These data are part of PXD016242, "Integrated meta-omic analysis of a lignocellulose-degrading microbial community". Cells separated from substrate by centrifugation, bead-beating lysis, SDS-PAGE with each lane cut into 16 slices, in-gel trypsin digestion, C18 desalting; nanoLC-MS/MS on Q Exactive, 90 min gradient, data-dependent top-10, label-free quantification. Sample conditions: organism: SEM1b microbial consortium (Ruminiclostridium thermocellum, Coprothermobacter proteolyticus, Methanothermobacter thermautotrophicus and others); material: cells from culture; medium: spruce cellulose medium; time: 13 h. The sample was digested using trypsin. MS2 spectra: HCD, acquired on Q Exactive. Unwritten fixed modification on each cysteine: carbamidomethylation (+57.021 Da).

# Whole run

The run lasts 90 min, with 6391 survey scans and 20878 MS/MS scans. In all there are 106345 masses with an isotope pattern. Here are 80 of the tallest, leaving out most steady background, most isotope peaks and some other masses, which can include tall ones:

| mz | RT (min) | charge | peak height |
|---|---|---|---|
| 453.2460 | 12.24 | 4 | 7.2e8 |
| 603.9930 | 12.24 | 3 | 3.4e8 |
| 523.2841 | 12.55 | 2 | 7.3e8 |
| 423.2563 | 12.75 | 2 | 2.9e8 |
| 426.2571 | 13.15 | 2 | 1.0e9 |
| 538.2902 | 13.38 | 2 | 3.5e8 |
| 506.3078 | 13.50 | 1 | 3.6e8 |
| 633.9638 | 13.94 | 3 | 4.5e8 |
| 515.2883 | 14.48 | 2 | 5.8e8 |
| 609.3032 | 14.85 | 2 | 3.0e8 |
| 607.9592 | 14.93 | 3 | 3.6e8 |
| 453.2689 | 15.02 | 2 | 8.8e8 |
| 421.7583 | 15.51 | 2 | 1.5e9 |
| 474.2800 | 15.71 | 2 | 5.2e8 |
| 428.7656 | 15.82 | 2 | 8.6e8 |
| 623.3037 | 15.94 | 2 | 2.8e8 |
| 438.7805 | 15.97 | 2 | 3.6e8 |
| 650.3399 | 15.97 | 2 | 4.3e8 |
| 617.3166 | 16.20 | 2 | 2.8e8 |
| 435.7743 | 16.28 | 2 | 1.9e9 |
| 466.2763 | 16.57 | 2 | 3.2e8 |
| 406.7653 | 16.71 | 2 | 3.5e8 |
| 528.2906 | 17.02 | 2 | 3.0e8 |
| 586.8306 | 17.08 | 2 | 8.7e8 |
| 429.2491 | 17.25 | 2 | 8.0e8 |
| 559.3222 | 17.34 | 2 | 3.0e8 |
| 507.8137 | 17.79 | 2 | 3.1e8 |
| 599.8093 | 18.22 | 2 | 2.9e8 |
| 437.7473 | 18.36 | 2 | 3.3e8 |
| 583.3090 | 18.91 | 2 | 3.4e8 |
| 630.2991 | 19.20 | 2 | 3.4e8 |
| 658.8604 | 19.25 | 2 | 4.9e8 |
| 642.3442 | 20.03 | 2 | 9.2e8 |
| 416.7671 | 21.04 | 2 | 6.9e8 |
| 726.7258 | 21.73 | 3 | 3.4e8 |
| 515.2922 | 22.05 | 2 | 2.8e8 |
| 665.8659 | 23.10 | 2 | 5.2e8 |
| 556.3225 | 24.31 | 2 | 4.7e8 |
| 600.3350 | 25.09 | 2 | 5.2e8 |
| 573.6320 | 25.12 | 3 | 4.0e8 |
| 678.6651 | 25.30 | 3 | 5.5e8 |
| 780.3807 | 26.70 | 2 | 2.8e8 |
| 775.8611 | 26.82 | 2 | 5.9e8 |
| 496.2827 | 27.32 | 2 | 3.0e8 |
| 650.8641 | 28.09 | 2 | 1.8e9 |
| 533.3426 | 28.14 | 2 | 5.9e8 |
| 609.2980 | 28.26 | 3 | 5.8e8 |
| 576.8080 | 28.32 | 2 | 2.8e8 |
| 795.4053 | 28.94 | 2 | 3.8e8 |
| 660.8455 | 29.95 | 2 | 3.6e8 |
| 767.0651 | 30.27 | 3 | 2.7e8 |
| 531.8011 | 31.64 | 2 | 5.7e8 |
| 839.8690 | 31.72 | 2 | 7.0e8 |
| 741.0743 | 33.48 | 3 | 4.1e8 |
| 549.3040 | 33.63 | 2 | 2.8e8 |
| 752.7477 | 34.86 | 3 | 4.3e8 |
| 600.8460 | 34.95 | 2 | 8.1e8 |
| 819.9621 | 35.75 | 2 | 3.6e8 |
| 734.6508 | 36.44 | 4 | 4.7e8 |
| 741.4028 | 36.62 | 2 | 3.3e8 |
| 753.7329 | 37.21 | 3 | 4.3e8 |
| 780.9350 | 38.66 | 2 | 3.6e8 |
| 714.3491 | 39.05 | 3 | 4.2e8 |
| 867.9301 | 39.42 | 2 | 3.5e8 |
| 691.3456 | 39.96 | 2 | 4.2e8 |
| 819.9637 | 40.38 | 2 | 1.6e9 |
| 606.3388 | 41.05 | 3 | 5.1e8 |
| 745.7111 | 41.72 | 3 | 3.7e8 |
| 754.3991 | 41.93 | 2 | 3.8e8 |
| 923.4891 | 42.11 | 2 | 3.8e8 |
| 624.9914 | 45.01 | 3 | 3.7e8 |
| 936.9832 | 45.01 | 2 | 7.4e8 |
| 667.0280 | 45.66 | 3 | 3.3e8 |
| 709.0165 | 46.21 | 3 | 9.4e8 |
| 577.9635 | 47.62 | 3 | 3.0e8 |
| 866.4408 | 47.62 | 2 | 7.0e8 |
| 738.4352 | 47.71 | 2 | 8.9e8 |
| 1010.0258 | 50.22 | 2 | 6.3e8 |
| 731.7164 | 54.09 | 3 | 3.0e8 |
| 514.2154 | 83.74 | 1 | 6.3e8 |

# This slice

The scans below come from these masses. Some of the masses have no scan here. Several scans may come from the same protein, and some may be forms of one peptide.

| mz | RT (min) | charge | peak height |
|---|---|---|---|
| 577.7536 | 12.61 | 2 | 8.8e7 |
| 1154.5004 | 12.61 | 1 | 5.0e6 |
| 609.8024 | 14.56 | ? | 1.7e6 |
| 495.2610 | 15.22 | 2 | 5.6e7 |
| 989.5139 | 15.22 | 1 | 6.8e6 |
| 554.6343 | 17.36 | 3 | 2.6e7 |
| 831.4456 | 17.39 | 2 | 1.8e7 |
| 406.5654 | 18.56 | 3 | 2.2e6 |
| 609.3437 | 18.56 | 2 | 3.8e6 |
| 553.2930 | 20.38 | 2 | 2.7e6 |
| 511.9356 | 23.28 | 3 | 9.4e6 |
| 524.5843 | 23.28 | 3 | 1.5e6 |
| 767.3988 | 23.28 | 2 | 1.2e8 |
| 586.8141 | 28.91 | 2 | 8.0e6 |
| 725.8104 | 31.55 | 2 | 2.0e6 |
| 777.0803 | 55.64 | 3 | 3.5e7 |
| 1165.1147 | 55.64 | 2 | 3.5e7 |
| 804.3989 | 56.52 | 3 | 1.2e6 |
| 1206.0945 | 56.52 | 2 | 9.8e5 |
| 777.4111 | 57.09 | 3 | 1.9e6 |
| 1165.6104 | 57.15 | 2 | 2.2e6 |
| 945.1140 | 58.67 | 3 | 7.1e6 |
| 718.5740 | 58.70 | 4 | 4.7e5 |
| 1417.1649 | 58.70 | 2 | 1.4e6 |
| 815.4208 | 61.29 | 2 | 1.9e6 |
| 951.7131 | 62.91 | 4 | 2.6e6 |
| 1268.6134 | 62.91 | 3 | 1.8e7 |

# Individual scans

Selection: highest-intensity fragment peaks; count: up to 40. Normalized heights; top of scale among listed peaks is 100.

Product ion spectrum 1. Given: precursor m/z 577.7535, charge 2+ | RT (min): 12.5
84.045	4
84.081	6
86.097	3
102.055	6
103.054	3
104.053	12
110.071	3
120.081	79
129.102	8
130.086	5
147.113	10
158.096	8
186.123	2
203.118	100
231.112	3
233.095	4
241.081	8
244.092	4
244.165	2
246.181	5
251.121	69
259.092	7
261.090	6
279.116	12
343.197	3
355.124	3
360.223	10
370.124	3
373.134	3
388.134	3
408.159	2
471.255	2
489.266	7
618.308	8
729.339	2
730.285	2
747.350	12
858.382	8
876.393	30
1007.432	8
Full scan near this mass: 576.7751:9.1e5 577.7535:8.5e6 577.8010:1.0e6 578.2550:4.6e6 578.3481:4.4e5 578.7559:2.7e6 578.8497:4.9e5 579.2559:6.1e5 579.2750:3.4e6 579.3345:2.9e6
Peak annotations: 84.045 = immonium E-H2O, 84.081 = immonium K-NH3, 102.055 = immonium E, 104.053 = immonium M, 120.081 = immonium F, 129.102 = y1-H2O, 130.086 = y1-NH3, 147.113 = y1, 233.095 = ME-CO internal, 241.081 = EE-H2O internal, 244.092 = EN internal, 246.181 = y2, 251.121 = a2, 259.092 = EE internal, 261.090 = ME internal, 279.116 = b2, 343.197 = y3-NH3, 355.124 = EEN-H2O internal, 360.223 = y3, 370.124 = EEE-H2O internal, 373.134 = EEN internal, 388.134 = EEE internal, 408.159 = b3, 471.255 = y4-H2O, 489.266 = y4, 618.308 = y5, 729.339 = y6-H2O, 747.350 = y6, 858.382 = y7-H2O, 876.393 = y7, 1007.432 = y8
Proposed peptides:
1. FMEEEENVK: 0.99
Source protein: Aminotransferase, class I (COPRO5265_0556, B5Y814, Coprothermobacter proteolyticus)

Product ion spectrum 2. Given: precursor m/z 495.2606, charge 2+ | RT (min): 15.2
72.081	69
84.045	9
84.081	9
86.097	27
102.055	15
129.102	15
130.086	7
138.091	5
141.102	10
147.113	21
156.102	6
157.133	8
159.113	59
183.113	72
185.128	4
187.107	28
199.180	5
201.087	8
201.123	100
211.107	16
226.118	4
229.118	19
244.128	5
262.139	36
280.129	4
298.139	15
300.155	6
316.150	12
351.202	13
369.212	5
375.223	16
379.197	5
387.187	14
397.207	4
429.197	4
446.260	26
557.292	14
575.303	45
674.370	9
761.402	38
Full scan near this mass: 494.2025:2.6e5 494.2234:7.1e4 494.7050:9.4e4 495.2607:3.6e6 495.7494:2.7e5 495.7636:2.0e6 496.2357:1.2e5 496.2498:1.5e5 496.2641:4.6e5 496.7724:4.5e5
Peak annotations: 72.081 = immonium V, 84.045 = immonium E-H2O, 84.081 = immonium K-NH3, 86.097 = immonium L/I, 102.055 = a1, 129.102 = y1-H2O, 130.086 = y1-NH3, 147.113 = y1, 157.133 = AL-CO internal, 159.113 = VS-CO internal, 185.128 = AL internal, 187.107 = VS internal, 201.087 = EA internal, 201.123 = a2, 211.107 = b2-H2O, 229.118 = b2, 244.128 = y2-H2O, 262.139 = y2, 298.139 = b3-H2O, 300.155 = VEA internal, 316.150 = b3, 375.223 = y3, 387.187 = SVEA internal, 397.207 = b4-H2O, 429.197 = EALD internal, 446.260 = y4, 557.292 = y5-H2O, 575.303 = y5, 674.370 = y6, 761.402 = y7
Proposed peptides:
1. EVSVEALDK: 0.99
Source protein: Aminotransferase, class I (COPRO5265_0556, B5Y814, Coprothermobacter proteolyticus)

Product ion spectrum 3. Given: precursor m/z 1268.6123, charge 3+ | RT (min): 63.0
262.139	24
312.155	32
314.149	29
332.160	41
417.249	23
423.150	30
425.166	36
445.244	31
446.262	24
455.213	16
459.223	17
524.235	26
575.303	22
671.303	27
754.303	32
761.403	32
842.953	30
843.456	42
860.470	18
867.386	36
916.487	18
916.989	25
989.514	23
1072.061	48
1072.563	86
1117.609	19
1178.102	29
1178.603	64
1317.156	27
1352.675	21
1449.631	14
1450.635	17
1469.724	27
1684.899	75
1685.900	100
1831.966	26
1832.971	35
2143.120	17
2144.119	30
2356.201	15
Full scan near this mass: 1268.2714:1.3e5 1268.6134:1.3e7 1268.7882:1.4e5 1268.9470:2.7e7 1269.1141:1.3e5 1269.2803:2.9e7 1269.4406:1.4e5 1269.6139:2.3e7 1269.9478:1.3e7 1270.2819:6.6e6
Against scan 2, the neutral mass is about 2814.31 Da heavier. Recurring here: that scan's y2, y4, y5 and y7.
Peak annotations: 262.139 = y2, 312.155 = PDV internal, 314.149 = PSF-H2O internal, 332.160 = PSF internal, 423.150 = b4, 425.166 = PDPD internal, 445.244 = PSFI internal, 446.262 = y4, 455.213 = PVEE internal, 459.223 = PDVF internal, 524.235 = PDPDV internal, 575.303 = y5, 671.303 = PDPDVF internal, 754.303 = b7, 761.403 = y7, 842.953 = y15^2, 843.456 = y15^2 13C, 860.470 = y8, 867.386 = b8, 916.487 = y16^2, 916.989 = y16^2 13C, 989.514 = y9, 1072.061 = y19^2, 1072.563 = y19^2 13C, 1117.609 = y10, 1178.102 = y21^2, 1178.603 = y21^2 13C, 1449.631 = b14, 1450.635 = b14 13C, 1684.899 = y15, 1685.900 = y15 13C, 1831.966 = y16, 1832.971 = y16 13C, 2143.120 = y19, 2144.119 = y19 13C
Proposed peptides:
1. YSGDPSFISFAGGYPDPDVFPVEELKEVSVEALDK: 0.90
Source protein: Aminotransferase, class I (COPRO5265_0556, B5Y814, Coprothermobacter proteolyticus)

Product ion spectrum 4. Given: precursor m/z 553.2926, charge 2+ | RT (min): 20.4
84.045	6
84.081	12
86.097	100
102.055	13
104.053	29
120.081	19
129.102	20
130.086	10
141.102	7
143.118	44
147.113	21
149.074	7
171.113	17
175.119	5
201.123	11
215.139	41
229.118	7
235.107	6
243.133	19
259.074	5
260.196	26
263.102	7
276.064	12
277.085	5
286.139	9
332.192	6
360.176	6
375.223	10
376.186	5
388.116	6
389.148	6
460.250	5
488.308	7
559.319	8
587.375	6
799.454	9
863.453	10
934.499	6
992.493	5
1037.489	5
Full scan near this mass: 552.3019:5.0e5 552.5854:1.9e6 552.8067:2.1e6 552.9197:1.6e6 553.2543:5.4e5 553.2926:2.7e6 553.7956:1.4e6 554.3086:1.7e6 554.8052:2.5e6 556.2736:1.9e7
Peak annotations: 84.045 = immonium E-H2O, 84.081 = immonium K-NH3, 86.097 = immonium L/I, 102.055 = immonium E, 104.053 = immonium M, 129.102 = y1-H2O, 130.086 = y1-NH3, 147.113 = y1, 201.123 = ID-CO internal, 215.139 = a2, 229.118 = ID internal, 243.133 = b2, 259.074 = EM[Oxidation]-H2O internal, 260.196 = y2, 277.085 = EM[Oxidation] internal, 375.223 = y3, 488.308 = y4, 587.375 = y5, 799.454 = y7-CH4SO, 863.453 = y7, 992.493 = y8
Proposed peptides:
1. LEEM[Oxidation]VIDLK: 0.99
Source protein: Aminotransferase, class I (COPRO5265_0556, B5Y814, Coprothermobacter proteolyticus)

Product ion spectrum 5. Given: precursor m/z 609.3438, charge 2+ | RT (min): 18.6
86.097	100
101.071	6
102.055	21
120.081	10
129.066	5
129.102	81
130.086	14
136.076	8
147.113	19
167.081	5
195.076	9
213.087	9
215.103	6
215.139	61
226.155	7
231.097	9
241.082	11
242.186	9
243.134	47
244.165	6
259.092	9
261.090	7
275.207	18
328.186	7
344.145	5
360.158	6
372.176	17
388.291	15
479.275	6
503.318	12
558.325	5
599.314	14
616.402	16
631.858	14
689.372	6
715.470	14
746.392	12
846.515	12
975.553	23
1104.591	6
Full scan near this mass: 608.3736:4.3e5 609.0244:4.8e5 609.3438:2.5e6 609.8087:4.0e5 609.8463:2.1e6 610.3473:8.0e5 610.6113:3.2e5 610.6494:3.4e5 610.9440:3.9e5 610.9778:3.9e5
Relative to scan 4, the neutral mass is about 112.10 Da heavier. The peaks in common include scan 4's b2 and y1. Moved by the same mass: that scan's y7 to 975.553 (y8 here), y8 to 1104.591 (y9 here).
Peak annotations: 86.097 = immonium L/I, 102.055 = immonium E, 129.102 = y1-H2O, 130.086 = y1-NH3, 147.113 = y1, 215.139 = a2, 231.097 = EE-CO internal, 241.082 = EE-H2O internal, 242.186 = LK internal, 243.134 = b2, 259.092 = EE internal, 261.090 = EM internal, 275.207 = y2, 328.186 = VID internal, 360.158 = EMV internal, 372.176 = b3, 388.291 = y3, 479.275 = y8-H2O^2, 503.318 = y4, 616.402 = y5, 715.470 = y6, 846.515 = y7, 975.553 = y8, 1104.591 = y9
Proposed peptides:
1. LEEMVIDLKK: 0.99
Source protein: Aminotransferase, class I (COPRO5265_0556, B5Y814, Coprothermobacter proteolyticus)

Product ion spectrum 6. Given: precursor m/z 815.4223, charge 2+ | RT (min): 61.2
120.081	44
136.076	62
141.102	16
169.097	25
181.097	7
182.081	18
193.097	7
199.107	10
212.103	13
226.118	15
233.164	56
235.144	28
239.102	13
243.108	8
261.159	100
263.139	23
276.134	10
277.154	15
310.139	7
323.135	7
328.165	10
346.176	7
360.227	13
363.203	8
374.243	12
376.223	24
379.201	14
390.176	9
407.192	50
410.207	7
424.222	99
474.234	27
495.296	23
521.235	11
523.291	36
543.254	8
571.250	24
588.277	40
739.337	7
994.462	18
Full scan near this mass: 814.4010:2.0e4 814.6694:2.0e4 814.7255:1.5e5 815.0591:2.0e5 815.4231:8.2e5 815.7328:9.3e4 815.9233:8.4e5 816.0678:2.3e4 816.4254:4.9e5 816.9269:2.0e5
Peak annotations: 120.081 = immonium F, 136.076 = immonium Y, 141.102 = PA-CO internal, 169.097 = PA internal, 181.097 = PT-H2O internal, 182.081 = y1, 199.107 = PT internal, 212.103 = NP internal, 226.118 = PAG internal, 233.164 = a2, 235.144 = YV-CO internal, 239.102 = y2, 243.108 = QN internal, 261.159 = b2, 263.139 = YV internal, 276.134 = FQ internal, 277.154 = LY internal, 310.139 = y3, 328.165 = PTF-H2O internal, 346.176 = PTF internal, 376.223 = LYV internal, 390.176 = FQN internal, 407.192 = y4, 424.222 = b3, 474.234 = PTFQ internal, 495.296 = a4, 521.235 = y5, 523.291 = b4, 588.277 = PTFQN internal, 994.462 = y9
Proposed peptides:
1. FLYVIPTFQNPAGY: 0.99
Source protein: Aminotransferase, class I (COPRO5265_0556, B5Y814, Coprothermobacter proteolyticus)

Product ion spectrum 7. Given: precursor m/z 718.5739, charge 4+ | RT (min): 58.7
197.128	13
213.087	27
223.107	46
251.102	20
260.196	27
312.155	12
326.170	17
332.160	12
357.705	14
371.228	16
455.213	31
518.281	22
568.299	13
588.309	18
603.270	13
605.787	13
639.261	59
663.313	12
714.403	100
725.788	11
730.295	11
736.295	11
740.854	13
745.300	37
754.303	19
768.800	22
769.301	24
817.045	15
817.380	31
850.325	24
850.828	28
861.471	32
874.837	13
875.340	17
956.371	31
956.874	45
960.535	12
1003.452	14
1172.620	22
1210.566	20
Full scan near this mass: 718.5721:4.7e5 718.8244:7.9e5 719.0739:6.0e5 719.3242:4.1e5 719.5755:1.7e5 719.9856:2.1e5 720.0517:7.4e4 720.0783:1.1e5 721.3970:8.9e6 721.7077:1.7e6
Peak annotations: 223.107 = a2, 251.102 = b2, 260.196 = y2, 312.155 = PDV internal, 326.170 = PVE internal, 332.160 = PSF internal, 357.705 = y6^2, 371.228 = y3-H2O, 455.213 = PVEE internal, 518.281 = y4, 568.299 = PVEEL internal, 714.403 = y6, 736.295 = b7-H2O, 754.303 = b7, 861.471 = y7, 960.535 = y8, 1172.620 = y10
Proposed peptides:
1. YSGDPSFISFAGGYPDPDVFPVEELK + a calcium ion in place of two protons (+37.947 Da) (site open): 0.40
Source protein: Aminotransferase, class I (COPRO5265_0556, B5Y814, Coprothermobacter proteolyticus), if the peptide is right

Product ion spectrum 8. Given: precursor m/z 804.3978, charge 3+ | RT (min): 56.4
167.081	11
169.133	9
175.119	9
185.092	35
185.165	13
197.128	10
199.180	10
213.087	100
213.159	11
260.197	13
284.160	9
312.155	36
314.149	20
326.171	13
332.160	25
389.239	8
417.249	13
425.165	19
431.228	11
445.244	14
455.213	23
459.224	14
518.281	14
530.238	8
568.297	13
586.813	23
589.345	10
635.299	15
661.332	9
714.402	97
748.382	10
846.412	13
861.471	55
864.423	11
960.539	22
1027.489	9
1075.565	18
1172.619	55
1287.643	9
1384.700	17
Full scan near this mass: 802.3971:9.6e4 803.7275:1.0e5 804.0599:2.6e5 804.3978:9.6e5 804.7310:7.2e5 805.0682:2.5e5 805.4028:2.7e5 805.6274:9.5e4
Peak annotations: 167.081 = b2-H2O, 169.133 = PV-CO internal, 185.092 = b2, 197.128 = PV internal, 213.087 = PD internal, 260.197 = y2, 312.155 = PDV internal, 314.149 = b3-H2O, 326.171 = PVE internal, 332.160 = b3, 389.239 = y3, 417.249 = a4, 425.165 = PDPD internal, 445.244 = b4, 455.213 = PVEE internal, 459.224 = PDVF internal, 518.281 = y4, 568.297 = PVEEL internal, 586.813 = y10^2, 661.332 = b6-H2O, 714.402 = y6, 846.412 = b9-H2O, 861.471 = y7, 864.423 = b9, 960.539 = y8, 1027.489 = b10, 1075.565 = y9, 1172.619 = y10, 1287.643 = y11, 1384.700 = y12
Proposed peptides:
1. PSFISFAGGYPDPDVFPVEELK: 0.99
Source protein: Aminotransferase, class I (COPRO5265_0556, B5Y814, Coprothermobacter proteolyticus)

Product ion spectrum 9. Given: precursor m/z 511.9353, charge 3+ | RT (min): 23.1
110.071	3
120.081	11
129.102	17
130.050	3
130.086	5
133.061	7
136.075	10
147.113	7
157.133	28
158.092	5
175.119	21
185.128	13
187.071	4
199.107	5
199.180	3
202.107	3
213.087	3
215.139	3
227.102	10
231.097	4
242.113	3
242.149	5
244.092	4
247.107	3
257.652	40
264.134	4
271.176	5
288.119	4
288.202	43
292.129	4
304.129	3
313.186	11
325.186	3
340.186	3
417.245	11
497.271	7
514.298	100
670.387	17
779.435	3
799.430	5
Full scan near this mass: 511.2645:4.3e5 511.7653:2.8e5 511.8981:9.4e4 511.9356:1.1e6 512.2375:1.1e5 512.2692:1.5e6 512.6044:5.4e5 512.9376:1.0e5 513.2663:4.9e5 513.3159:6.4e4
Peak annotations: 136.075 = immonium Y, 157.133 = a2, 158.092 = y1-NH3, 175.119 = y1, 185.128 = b2, 187.071 = EG internal, 199.107 = PE-CO internal, 213.087 = TE-H2O internal, 227.102 = PE internal, 231.097 = TE internal, 242.149 = LQ internal, 257.652 = y4^2, 264.134 = QY-CO internal, 271.176 = y2-NH3, 288.119 = TEG internal, 288.202 = y2, 292.129 = QY internal, 313.186 = b3, 340.186 = PEL internal, 417.245 = y3, 497.271 = y4-NH3, 514.298 = y4, 670.387 = y6, 799.430 = y7
Proposed peptides:
1. ALQYSATEGVPELR: 0.99
Source protein: Aminotransferase, class I (COPRO5265_0556, B5Y814, Coprothermobacter proteolyticus)

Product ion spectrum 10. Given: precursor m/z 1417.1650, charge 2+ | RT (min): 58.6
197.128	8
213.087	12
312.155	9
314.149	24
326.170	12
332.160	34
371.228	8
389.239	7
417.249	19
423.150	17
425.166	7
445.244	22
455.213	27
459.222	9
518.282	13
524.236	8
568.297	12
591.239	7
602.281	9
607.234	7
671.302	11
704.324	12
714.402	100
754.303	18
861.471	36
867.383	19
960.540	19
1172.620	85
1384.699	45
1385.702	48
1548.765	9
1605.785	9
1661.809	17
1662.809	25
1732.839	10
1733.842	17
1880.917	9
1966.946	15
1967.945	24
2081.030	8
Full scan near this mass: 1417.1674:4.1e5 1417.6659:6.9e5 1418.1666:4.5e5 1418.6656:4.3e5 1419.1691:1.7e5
Relative to scan 8, the neutral mass is about 422.14 Da heavier. Shared peaks include that scan's y3, y4, y6, y7, y8, y10 and y12. Shifted by that mass: scan 8's b2 to 607.234 (b6 here), b3 to 754.303 (b7 here), b4 to 867.383 (b8 here).
Peak annotations: 197.128 = PV internal, 213.087 = DP internal, 312.155 = PDV internal, 314.149 = PSF-H2O internal, 326.170 = PVE internal, 332.160 = PSF internal, 371.228 = y3-H2O, 389.239 = y3, 423.150 = b4, 425.166 = PDPD internal, 445.244 = PSFI internal, 455.213 = PVEE internal, 459.222 = PDVF internal, 518.282 = y4, 524.236 = PDPDV internal, 568.297 = PVEEL internal, 607.234 = b6, 671.302 = PDPDVF internal, 714.402 = y6, 754.303 = b7, 861.471 = y7, 867.383 = b8, 960.540 = y8, 1172.620 = y10, 1384.699 = y12, 1385.702 = y12 13C, 1661.809 = y15, 1662.809 = y15 13C, 1732.839 = y16, 1733.842 = y16 13C, 1966.946 = y18, 1967.945 = y18 13C
Proposed peptides:
1. YSGDPSFISFAGGYPDPDVFPVEELK: 0.99
Source protein: Aminotransferase, class I (COPRO5265_0556, B5Y814, Coprothermobacter proteolyticus)

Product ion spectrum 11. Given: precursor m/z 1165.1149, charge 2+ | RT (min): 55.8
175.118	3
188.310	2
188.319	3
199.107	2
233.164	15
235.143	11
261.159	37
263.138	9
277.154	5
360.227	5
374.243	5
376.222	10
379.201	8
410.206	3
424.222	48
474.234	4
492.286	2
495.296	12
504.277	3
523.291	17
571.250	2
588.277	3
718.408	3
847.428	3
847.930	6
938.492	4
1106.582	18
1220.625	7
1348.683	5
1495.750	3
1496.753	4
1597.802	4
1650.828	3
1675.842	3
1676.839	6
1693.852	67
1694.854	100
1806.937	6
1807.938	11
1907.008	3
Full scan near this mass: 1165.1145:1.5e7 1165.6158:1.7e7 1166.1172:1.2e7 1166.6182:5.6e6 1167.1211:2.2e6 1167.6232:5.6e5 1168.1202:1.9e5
Compared with scan 6, this peptide measures about 699.39 Da heavier. The peaks in common include scan 6's b2, b3 and b4. Moved by the same mass: scan 6's y2 to 938.492 (y8 here), y4 to 1106.582 (y10 here), y5 to 1220.625 (y11 here), y9 to 1693.852 (y15 here).
Peak annotations: 175.118 = y1, 199.107 = PT internal, 233.164 = a2, 235.143 = YV-CO internal, 261.159 = b2, 263.138 = YV internal, 277.154 = LY internal, 376.222 = LYV internal, 424.222 = b3, 474.234 = PTFQ internal, 495.296 = a4, 504.277 = y4, 523.291 = b4, 588.277 = PTFQN internal, 718.408 = y6, 847.428 = y15^2, 847.930 = y15^2 13C, 938.492 = y8, 1106.582 = y10, 1220.625 = y11, 1348.683 = y12, 1495.750 = y13, 1496.753 = y13 13C, 1675.842 = y15-H2O, 1676.839 = y15-NH3, 1693.852 = y15, 1694.854 = b15-H2O, 1806.937 = y16, 1807.938 = b16-H2O
Proposed peptides:
1. FLYVIPTFQNPAGYTLSLER: 0.99
Source protein: Aminotransferase, class I (COPRO5265_0556, B5Y814, Coprothermobacter proteolyticus)

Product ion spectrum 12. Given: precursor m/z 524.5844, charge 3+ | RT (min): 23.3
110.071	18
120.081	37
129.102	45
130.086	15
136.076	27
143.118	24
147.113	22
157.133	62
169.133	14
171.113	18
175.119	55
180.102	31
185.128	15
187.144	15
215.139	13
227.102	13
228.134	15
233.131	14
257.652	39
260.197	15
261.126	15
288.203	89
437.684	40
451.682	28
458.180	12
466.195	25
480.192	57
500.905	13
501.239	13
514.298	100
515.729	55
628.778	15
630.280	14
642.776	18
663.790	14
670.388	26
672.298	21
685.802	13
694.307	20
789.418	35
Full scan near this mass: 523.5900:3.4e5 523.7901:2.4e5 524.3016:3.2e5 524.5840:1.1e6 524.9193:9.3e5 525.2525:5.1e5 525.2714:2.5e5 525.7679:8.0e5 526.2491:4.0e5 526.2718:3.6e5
Peak annotations: 136.076 = immonium Y, 157.133 = a2, 175.119 = y1, 185.128 = b2, 227.102 = PE internal, 257.652 = y4^2, 288.203 = y2, 500.905 = y13^3, 501.239 = y13^3 13C, 514.298 = y4, 630.280 = y11^2, 670.388 = y6, 685.802 = y12-NH3^2, 694.307 = y12^2
Proposed peptides:
1. ALQYSATEGVPELR plus a calcium ion in place of two protons (+37.947 Da), site not determined: 0.40
Source protein: Aminotransferase, class I (COPRO5265_0556, B5Y814, Coprothermobacter proteolyticus), if the peptide is right

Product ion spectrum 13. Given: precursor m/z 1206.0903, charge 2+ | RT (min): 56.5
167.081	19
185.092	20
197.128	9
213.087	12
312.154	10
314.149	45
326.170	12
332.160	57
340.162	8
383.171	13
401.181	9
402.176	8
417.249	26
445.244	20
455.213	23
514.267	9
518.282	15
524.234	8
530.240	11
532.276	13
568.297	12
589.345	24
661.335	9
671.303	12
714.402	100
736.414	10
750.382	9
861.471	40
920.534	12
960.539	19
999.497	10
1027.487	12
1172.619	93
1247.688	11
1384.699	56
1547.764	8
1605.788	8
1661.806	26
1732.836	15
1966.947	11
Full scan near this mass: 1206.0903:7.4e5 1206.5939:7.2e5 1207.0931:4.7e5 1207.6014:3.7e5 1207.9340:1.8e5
The same neutral mass as scan 8, in a different charge state and at about the same time. The peaks in common include scan 8's b4, b10, y4, y6, y7, y8, y10 and y12.
Peak annotations: 167.081 = b2-H2O, 185.092 = b2, 197.128 = PV internal, 213.087 = PD internal, 312.154 = PDV internal, 314.149 = b3-H2O, 326.170 = PVE internal, 332.160 = b3, 417.249 = a4, 445.244 = b4, 455.213 = PVEE internal, 514.267 = b5-H2O, 518.282 = y4, 524.234 = PDPDV internal, 532.276 = b5, 568.297 = PVEEL internal, 661.335 = b6-H2O, 671.303 = PDPDVF internal, 714.402 = y6, 750.382 = b7, 861.471 = y7, 960.539 = y8, 999.497 = a10, 1027.487 = b10, 1172.619 = y10, 1384.699 = y12, 1547.764 = y13, 1661.806 = y15, 1732.836 = y16, 1966.947 = y18
Proposed peptides:
1. PSFISFAGGYPDPDVFPVEELK: 0.99
Source protein: Aminotransferase, class I (COPRO5265_0556, B5Y814, Coprothermobacter proteolyticus)

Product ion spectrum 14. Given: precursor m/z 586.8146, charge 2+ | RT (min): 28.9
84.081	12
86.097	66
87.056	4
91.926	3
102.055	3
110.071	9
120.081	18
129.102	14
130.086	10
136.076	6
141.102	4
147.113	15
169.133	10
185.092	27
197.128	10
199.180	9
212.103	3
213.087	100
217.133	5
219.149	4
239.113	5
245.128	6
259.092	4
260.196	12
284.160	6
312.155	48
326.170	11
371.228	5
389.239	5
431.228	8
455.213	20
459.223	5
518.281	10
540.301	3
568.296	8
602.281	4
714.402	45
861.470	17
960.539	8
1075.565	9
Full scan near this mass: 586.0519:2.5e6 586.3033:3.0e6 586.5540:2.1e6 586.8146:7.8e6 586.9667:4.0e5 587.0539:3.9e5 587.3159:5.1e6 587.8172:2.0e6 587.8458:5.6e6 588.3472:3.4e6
Relative to scan 13, this peptide measures about 1238.55 Da lighter. Recurring here: that scan's y4, y6, y7 and y8.
Peak annotations: 84.081 = immonium K-NH3, 86.097 = immonium L/I, 102.055 = immonium E, 120.081 = immonium F, 129.102 = y1-H2O, 130.086 = y1-NH3, 147.113 = y1, 169.133 = PV-CO internal, 185.092 = a2, 197.128 = PV internal, 213.087 = b2, 217.133 = FP-CO internal, 245.128 = FP internal, 259.092 = EE internal, 260.196 = y2, 284.160 = a3, 312.155 = b3, 326.170 = PVE internal, 371.228 = y3-H2O, 389.239 = y3, 431.228 = a4, 455.213 = PVEE internal, 459.223 = b4, 518.281 = y4, 568.296 = PVEEL internal, 714.402 = y6, 861.470 = y7, 960.539 = y8, 1075.565 = y9
Proposed peptides:
1. PDVFPVEELK: 0.99
Source protein: Aminotransferase, class I (COPRO5265_0556, B5Y814, Coprothermobacter proteolyticus)

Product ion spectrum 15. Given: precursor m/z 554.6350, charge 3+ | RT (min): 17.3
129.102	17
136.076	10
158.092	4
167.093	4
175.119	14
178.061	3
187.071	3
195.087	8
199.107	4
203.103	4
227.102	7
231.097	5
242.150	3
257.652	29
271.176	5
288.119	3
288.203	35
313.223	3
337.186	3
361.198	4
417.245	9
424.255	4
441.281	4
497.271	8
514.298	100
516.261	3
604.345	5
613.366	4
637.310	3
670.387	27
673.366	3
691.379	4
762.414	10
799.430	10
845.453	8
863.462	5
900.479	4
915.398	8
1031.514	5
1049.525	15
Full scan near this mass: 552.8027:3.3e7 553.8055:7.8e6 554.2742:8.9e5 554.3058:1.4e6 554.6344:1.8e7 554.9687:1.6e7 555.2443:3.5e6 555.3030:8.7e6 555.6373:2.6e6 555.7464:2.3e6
Compared with scan 9, the neutral mass is about 128.10 Da heavier. Shared peaks include that scan's y1, y2, y3, y4, y4^2, y6 and y7. Moved by the same mass: scan 9's b2 to 313.223 (b3 here), b3 to 441.281 (b4 here).
Peak annotations: 136.076 = immonium Y, 158.092 = y1-NH3, 175.119 = y1, 187.071 = EG internal, 199.107 = PE-CO internal, 203.103 = TE-CO internal, 227.102 = PE internal, 231.097 = TE internal, 242.150 = LQ internal, 257.652 = y4^2, 271.176 = y2-NH3, 288.119 = TEG internal, 288.203 = y2, 313.223 = b3, 337.186 = b6-H2O^2, 417.245 = y3, 424.255 = b4-NH3, 441.281 = b4, 497.271 = y4-NH3, 514.298 = y4, 516.261 = b10-H2O^2, 604.345 = b5, 613.366 = y5, 670.387 = y6, 673.366 = b6-H2O, 691.379 = b6, 762.414 = b7, 799.430 = y7, 845.453 = b8-H2O, 863.462 = b8, 900.479 = y8, 1031.514 = b10-H2O, 1049.525 = b10
Proposed peptides:
1. KALQYSATEGVPELR: 0.99
Source protein: Aminotransferase, class I (COPRO5265_0556, B5Y814, Coprothermobacter proteolyticus)

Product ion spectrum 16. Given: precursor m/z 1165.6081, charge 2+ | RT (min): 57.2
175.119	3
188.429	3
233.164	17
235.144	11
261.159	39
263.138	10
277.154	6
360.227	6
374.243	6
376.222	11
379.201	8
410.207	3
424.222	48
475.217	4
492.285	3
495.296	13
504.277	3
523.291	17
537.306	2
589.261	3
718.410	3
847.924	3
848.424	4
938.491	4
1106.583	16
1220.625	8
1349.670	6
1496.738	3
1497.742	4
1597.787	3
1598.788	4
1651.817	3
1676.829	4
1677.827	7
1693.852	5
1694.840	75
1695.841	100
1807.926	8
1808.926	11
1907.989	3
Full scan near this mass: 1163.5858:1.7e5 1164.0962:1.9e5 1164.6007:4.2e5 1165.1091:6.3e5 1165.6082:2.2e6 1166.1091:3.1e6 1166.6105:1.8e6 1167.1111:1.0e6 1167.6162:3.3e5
Compared with scan 11, the neutral mass is about 0.99 Da heavier. Recurring here: that scan's b3, b4, y1, y4, y6, y8, y10 and y11. Shifted by that mass, divided by the ion's charge: scan 11's y12 to 1349.670, y13 to 1496.738, y15 to 1694.840, y15^2 to 847.924, y16 to 1807.926.
Peak annotations: 175.119 = y1, 233.164 = a2, 235.144 = YV-CO internal, 261.159 = b2, 263.138 = YV internal, 277.154 = LY internal, 376.222 = LYV internal, 424.222 = b3, 475.217 = PTFQ[Deamidated] internal, 495.296 = a4, 504.277 = y4, 523.291 = b4, 589.261 = PTFQ[Deamidated]N internal, 718.410 = y6, 847.924 = y15^2, 848.424 = y15^2 13C, 938.491 = y8, 1106.583 = y10, 1220.625 = y11, 1349.670 = y12, 1496.738 = y13, 1497.742 = y13 13C, 1597.787 = y14, 1598.788 = y14 13C, 1676.829 = y15-H2O, 1677.827 = y15-H2O 13C, 1694.840 = y15, 1695.841 = b15-H2O, 1807.926 = y16, 1808.926 = b16-H2O
Proposed peptides:
1. FLYVIPTFQ[Deamidated]NPAGYTLSLER: 0.98
Source protein: Aminotransferase, class I (COPRO5265_0556, B5Y814, Coprothermobacter proteolyticus)

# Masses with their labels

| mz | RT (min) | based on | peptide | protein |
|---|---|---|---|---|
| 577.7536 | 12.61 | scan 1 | FMEEEENVK | Aminotransferase, class I (B5Y814) |
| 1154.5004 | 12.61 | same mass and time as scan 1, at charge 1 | FMEEEENVK | Aminotransferase, class I (B5Y814) |
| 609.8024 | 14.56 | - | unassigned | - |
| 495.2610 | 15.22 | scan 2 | EVSVEALDK | Aminotransferase, class I (B5Y814) |
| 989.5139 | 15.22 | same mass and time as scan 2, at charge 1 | EVSVEALDK | Aminotransferase, class I (B5Y814) |
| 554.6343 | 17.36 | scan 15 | KALQYSATEGVPELR | Aminotransferase, class I (B5Y814) |
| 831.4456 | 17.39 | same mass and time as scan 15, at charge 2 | KALQYSATEGVPELR | Aminotransferase, class I (B5Y814) |
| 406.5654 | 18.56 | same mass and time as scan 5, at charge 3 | LEEMVIDLKK | Aminotransferase, class I (B5Y814) |
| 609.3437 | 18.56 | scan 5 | LEEMVIDLKK | Aminotransferase, class I (B5Y814) |
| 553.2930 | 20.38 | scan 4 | LEEM[Oxidation]VIDLK | Aminotransferase, class I (B5Y814) |
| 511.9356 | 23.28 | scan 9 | ALQYSATEGVPELR | Aminotransferase, class I (B5Y814) |
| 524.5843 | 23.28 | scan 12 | ALQYSATEGVPELR with a calcium ion in place of two protons (+37.947 Da); the site is not settled (only a guess) | Aminotransferase, class I (B5Y814), if the peptide is right |
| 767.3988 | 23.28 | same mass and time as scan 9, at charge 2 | ALQYSATEGVPELR | Aminotransferase, class I (B5Y814) |
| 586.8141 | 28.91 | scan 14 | PDVFPVEELK | Aminotransferase, class I (B5Y814) |
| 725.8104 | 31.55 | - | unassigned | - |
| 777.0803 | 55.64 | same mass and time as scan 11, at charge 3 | FLYVIPTFQNPAGYTLSLER | Aminotransferase, class I (B5Y814) |
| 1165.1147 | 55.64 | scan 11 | FLYVIPTFQNPAGYTLSLER | Aminotransferase, class I (B5Y814) |
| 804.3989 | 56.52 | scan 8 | PSFISFAGGYPDPDVFPVEELK | Aminotransferase, class I (B5Y814) |
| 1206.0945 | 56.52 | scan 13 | PSFISFAGGYPDPDVFPVEELK | Aminotransferase, class I (B5Y814) |
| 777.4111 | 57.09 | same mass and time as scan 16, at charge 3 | FLYVIPTFQ[Deamidated]NPAGYTLSLER | Aminotransferase, class I (B5Y814) |
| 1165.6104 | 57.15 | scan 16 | FLYVIPTFQ[Deamidated]NPAGYTLSLER | Aminotransferase, class I (B5Y814) |
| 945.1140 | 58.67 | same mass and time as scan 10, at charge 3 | YSGDPSFISFAGGYPDPDVFPVEELK | Aminotransferase, class I (B5Y814) |
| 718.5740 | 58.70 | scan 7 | YSGDPSFISFAGGYPDPDVFPVEELK with a calcium ion in place of two protons (+37.947 Da) (unlocalised) (only a guess) | Aminotransferase, class I (B5Y814), if the peptide is right |
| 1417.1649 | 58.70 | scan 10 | YSGDPSFISFAGGYPDPDVFPVEELK | Aminotransferase, class I (B5Y814) |
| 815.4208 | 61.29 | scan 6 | FLYVIPTFQNPAGY | Aminotransferase, class I (B5Y814) |
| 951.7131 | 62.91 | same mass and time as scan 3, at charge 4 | YSGDPSFISFAGGYPDPDVFPVEELKEVSVEALDK | Aminotransferase, class I (B5Y814) |
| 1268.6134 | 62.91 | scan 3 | YSGDPSFISFAGGYPDPDVFPVEELKEVSVEALDK | Aminotransferase, class I (B5Y814) |

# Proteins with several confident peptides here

- Scans 1, 2, 3, 4, 5, 6, 8, 9, 10, 11, 13, 14, 15 and 16: 12 peptides of Aminotransferase, class I (COPRO5265_0556, B5Y814, Coprothermobacter proteolyticus). These scans cover residues 25-59, 63-77, 83-91, 158-167 and 174-193 of its 406 residues. Scans 7 and 12 may belong here too.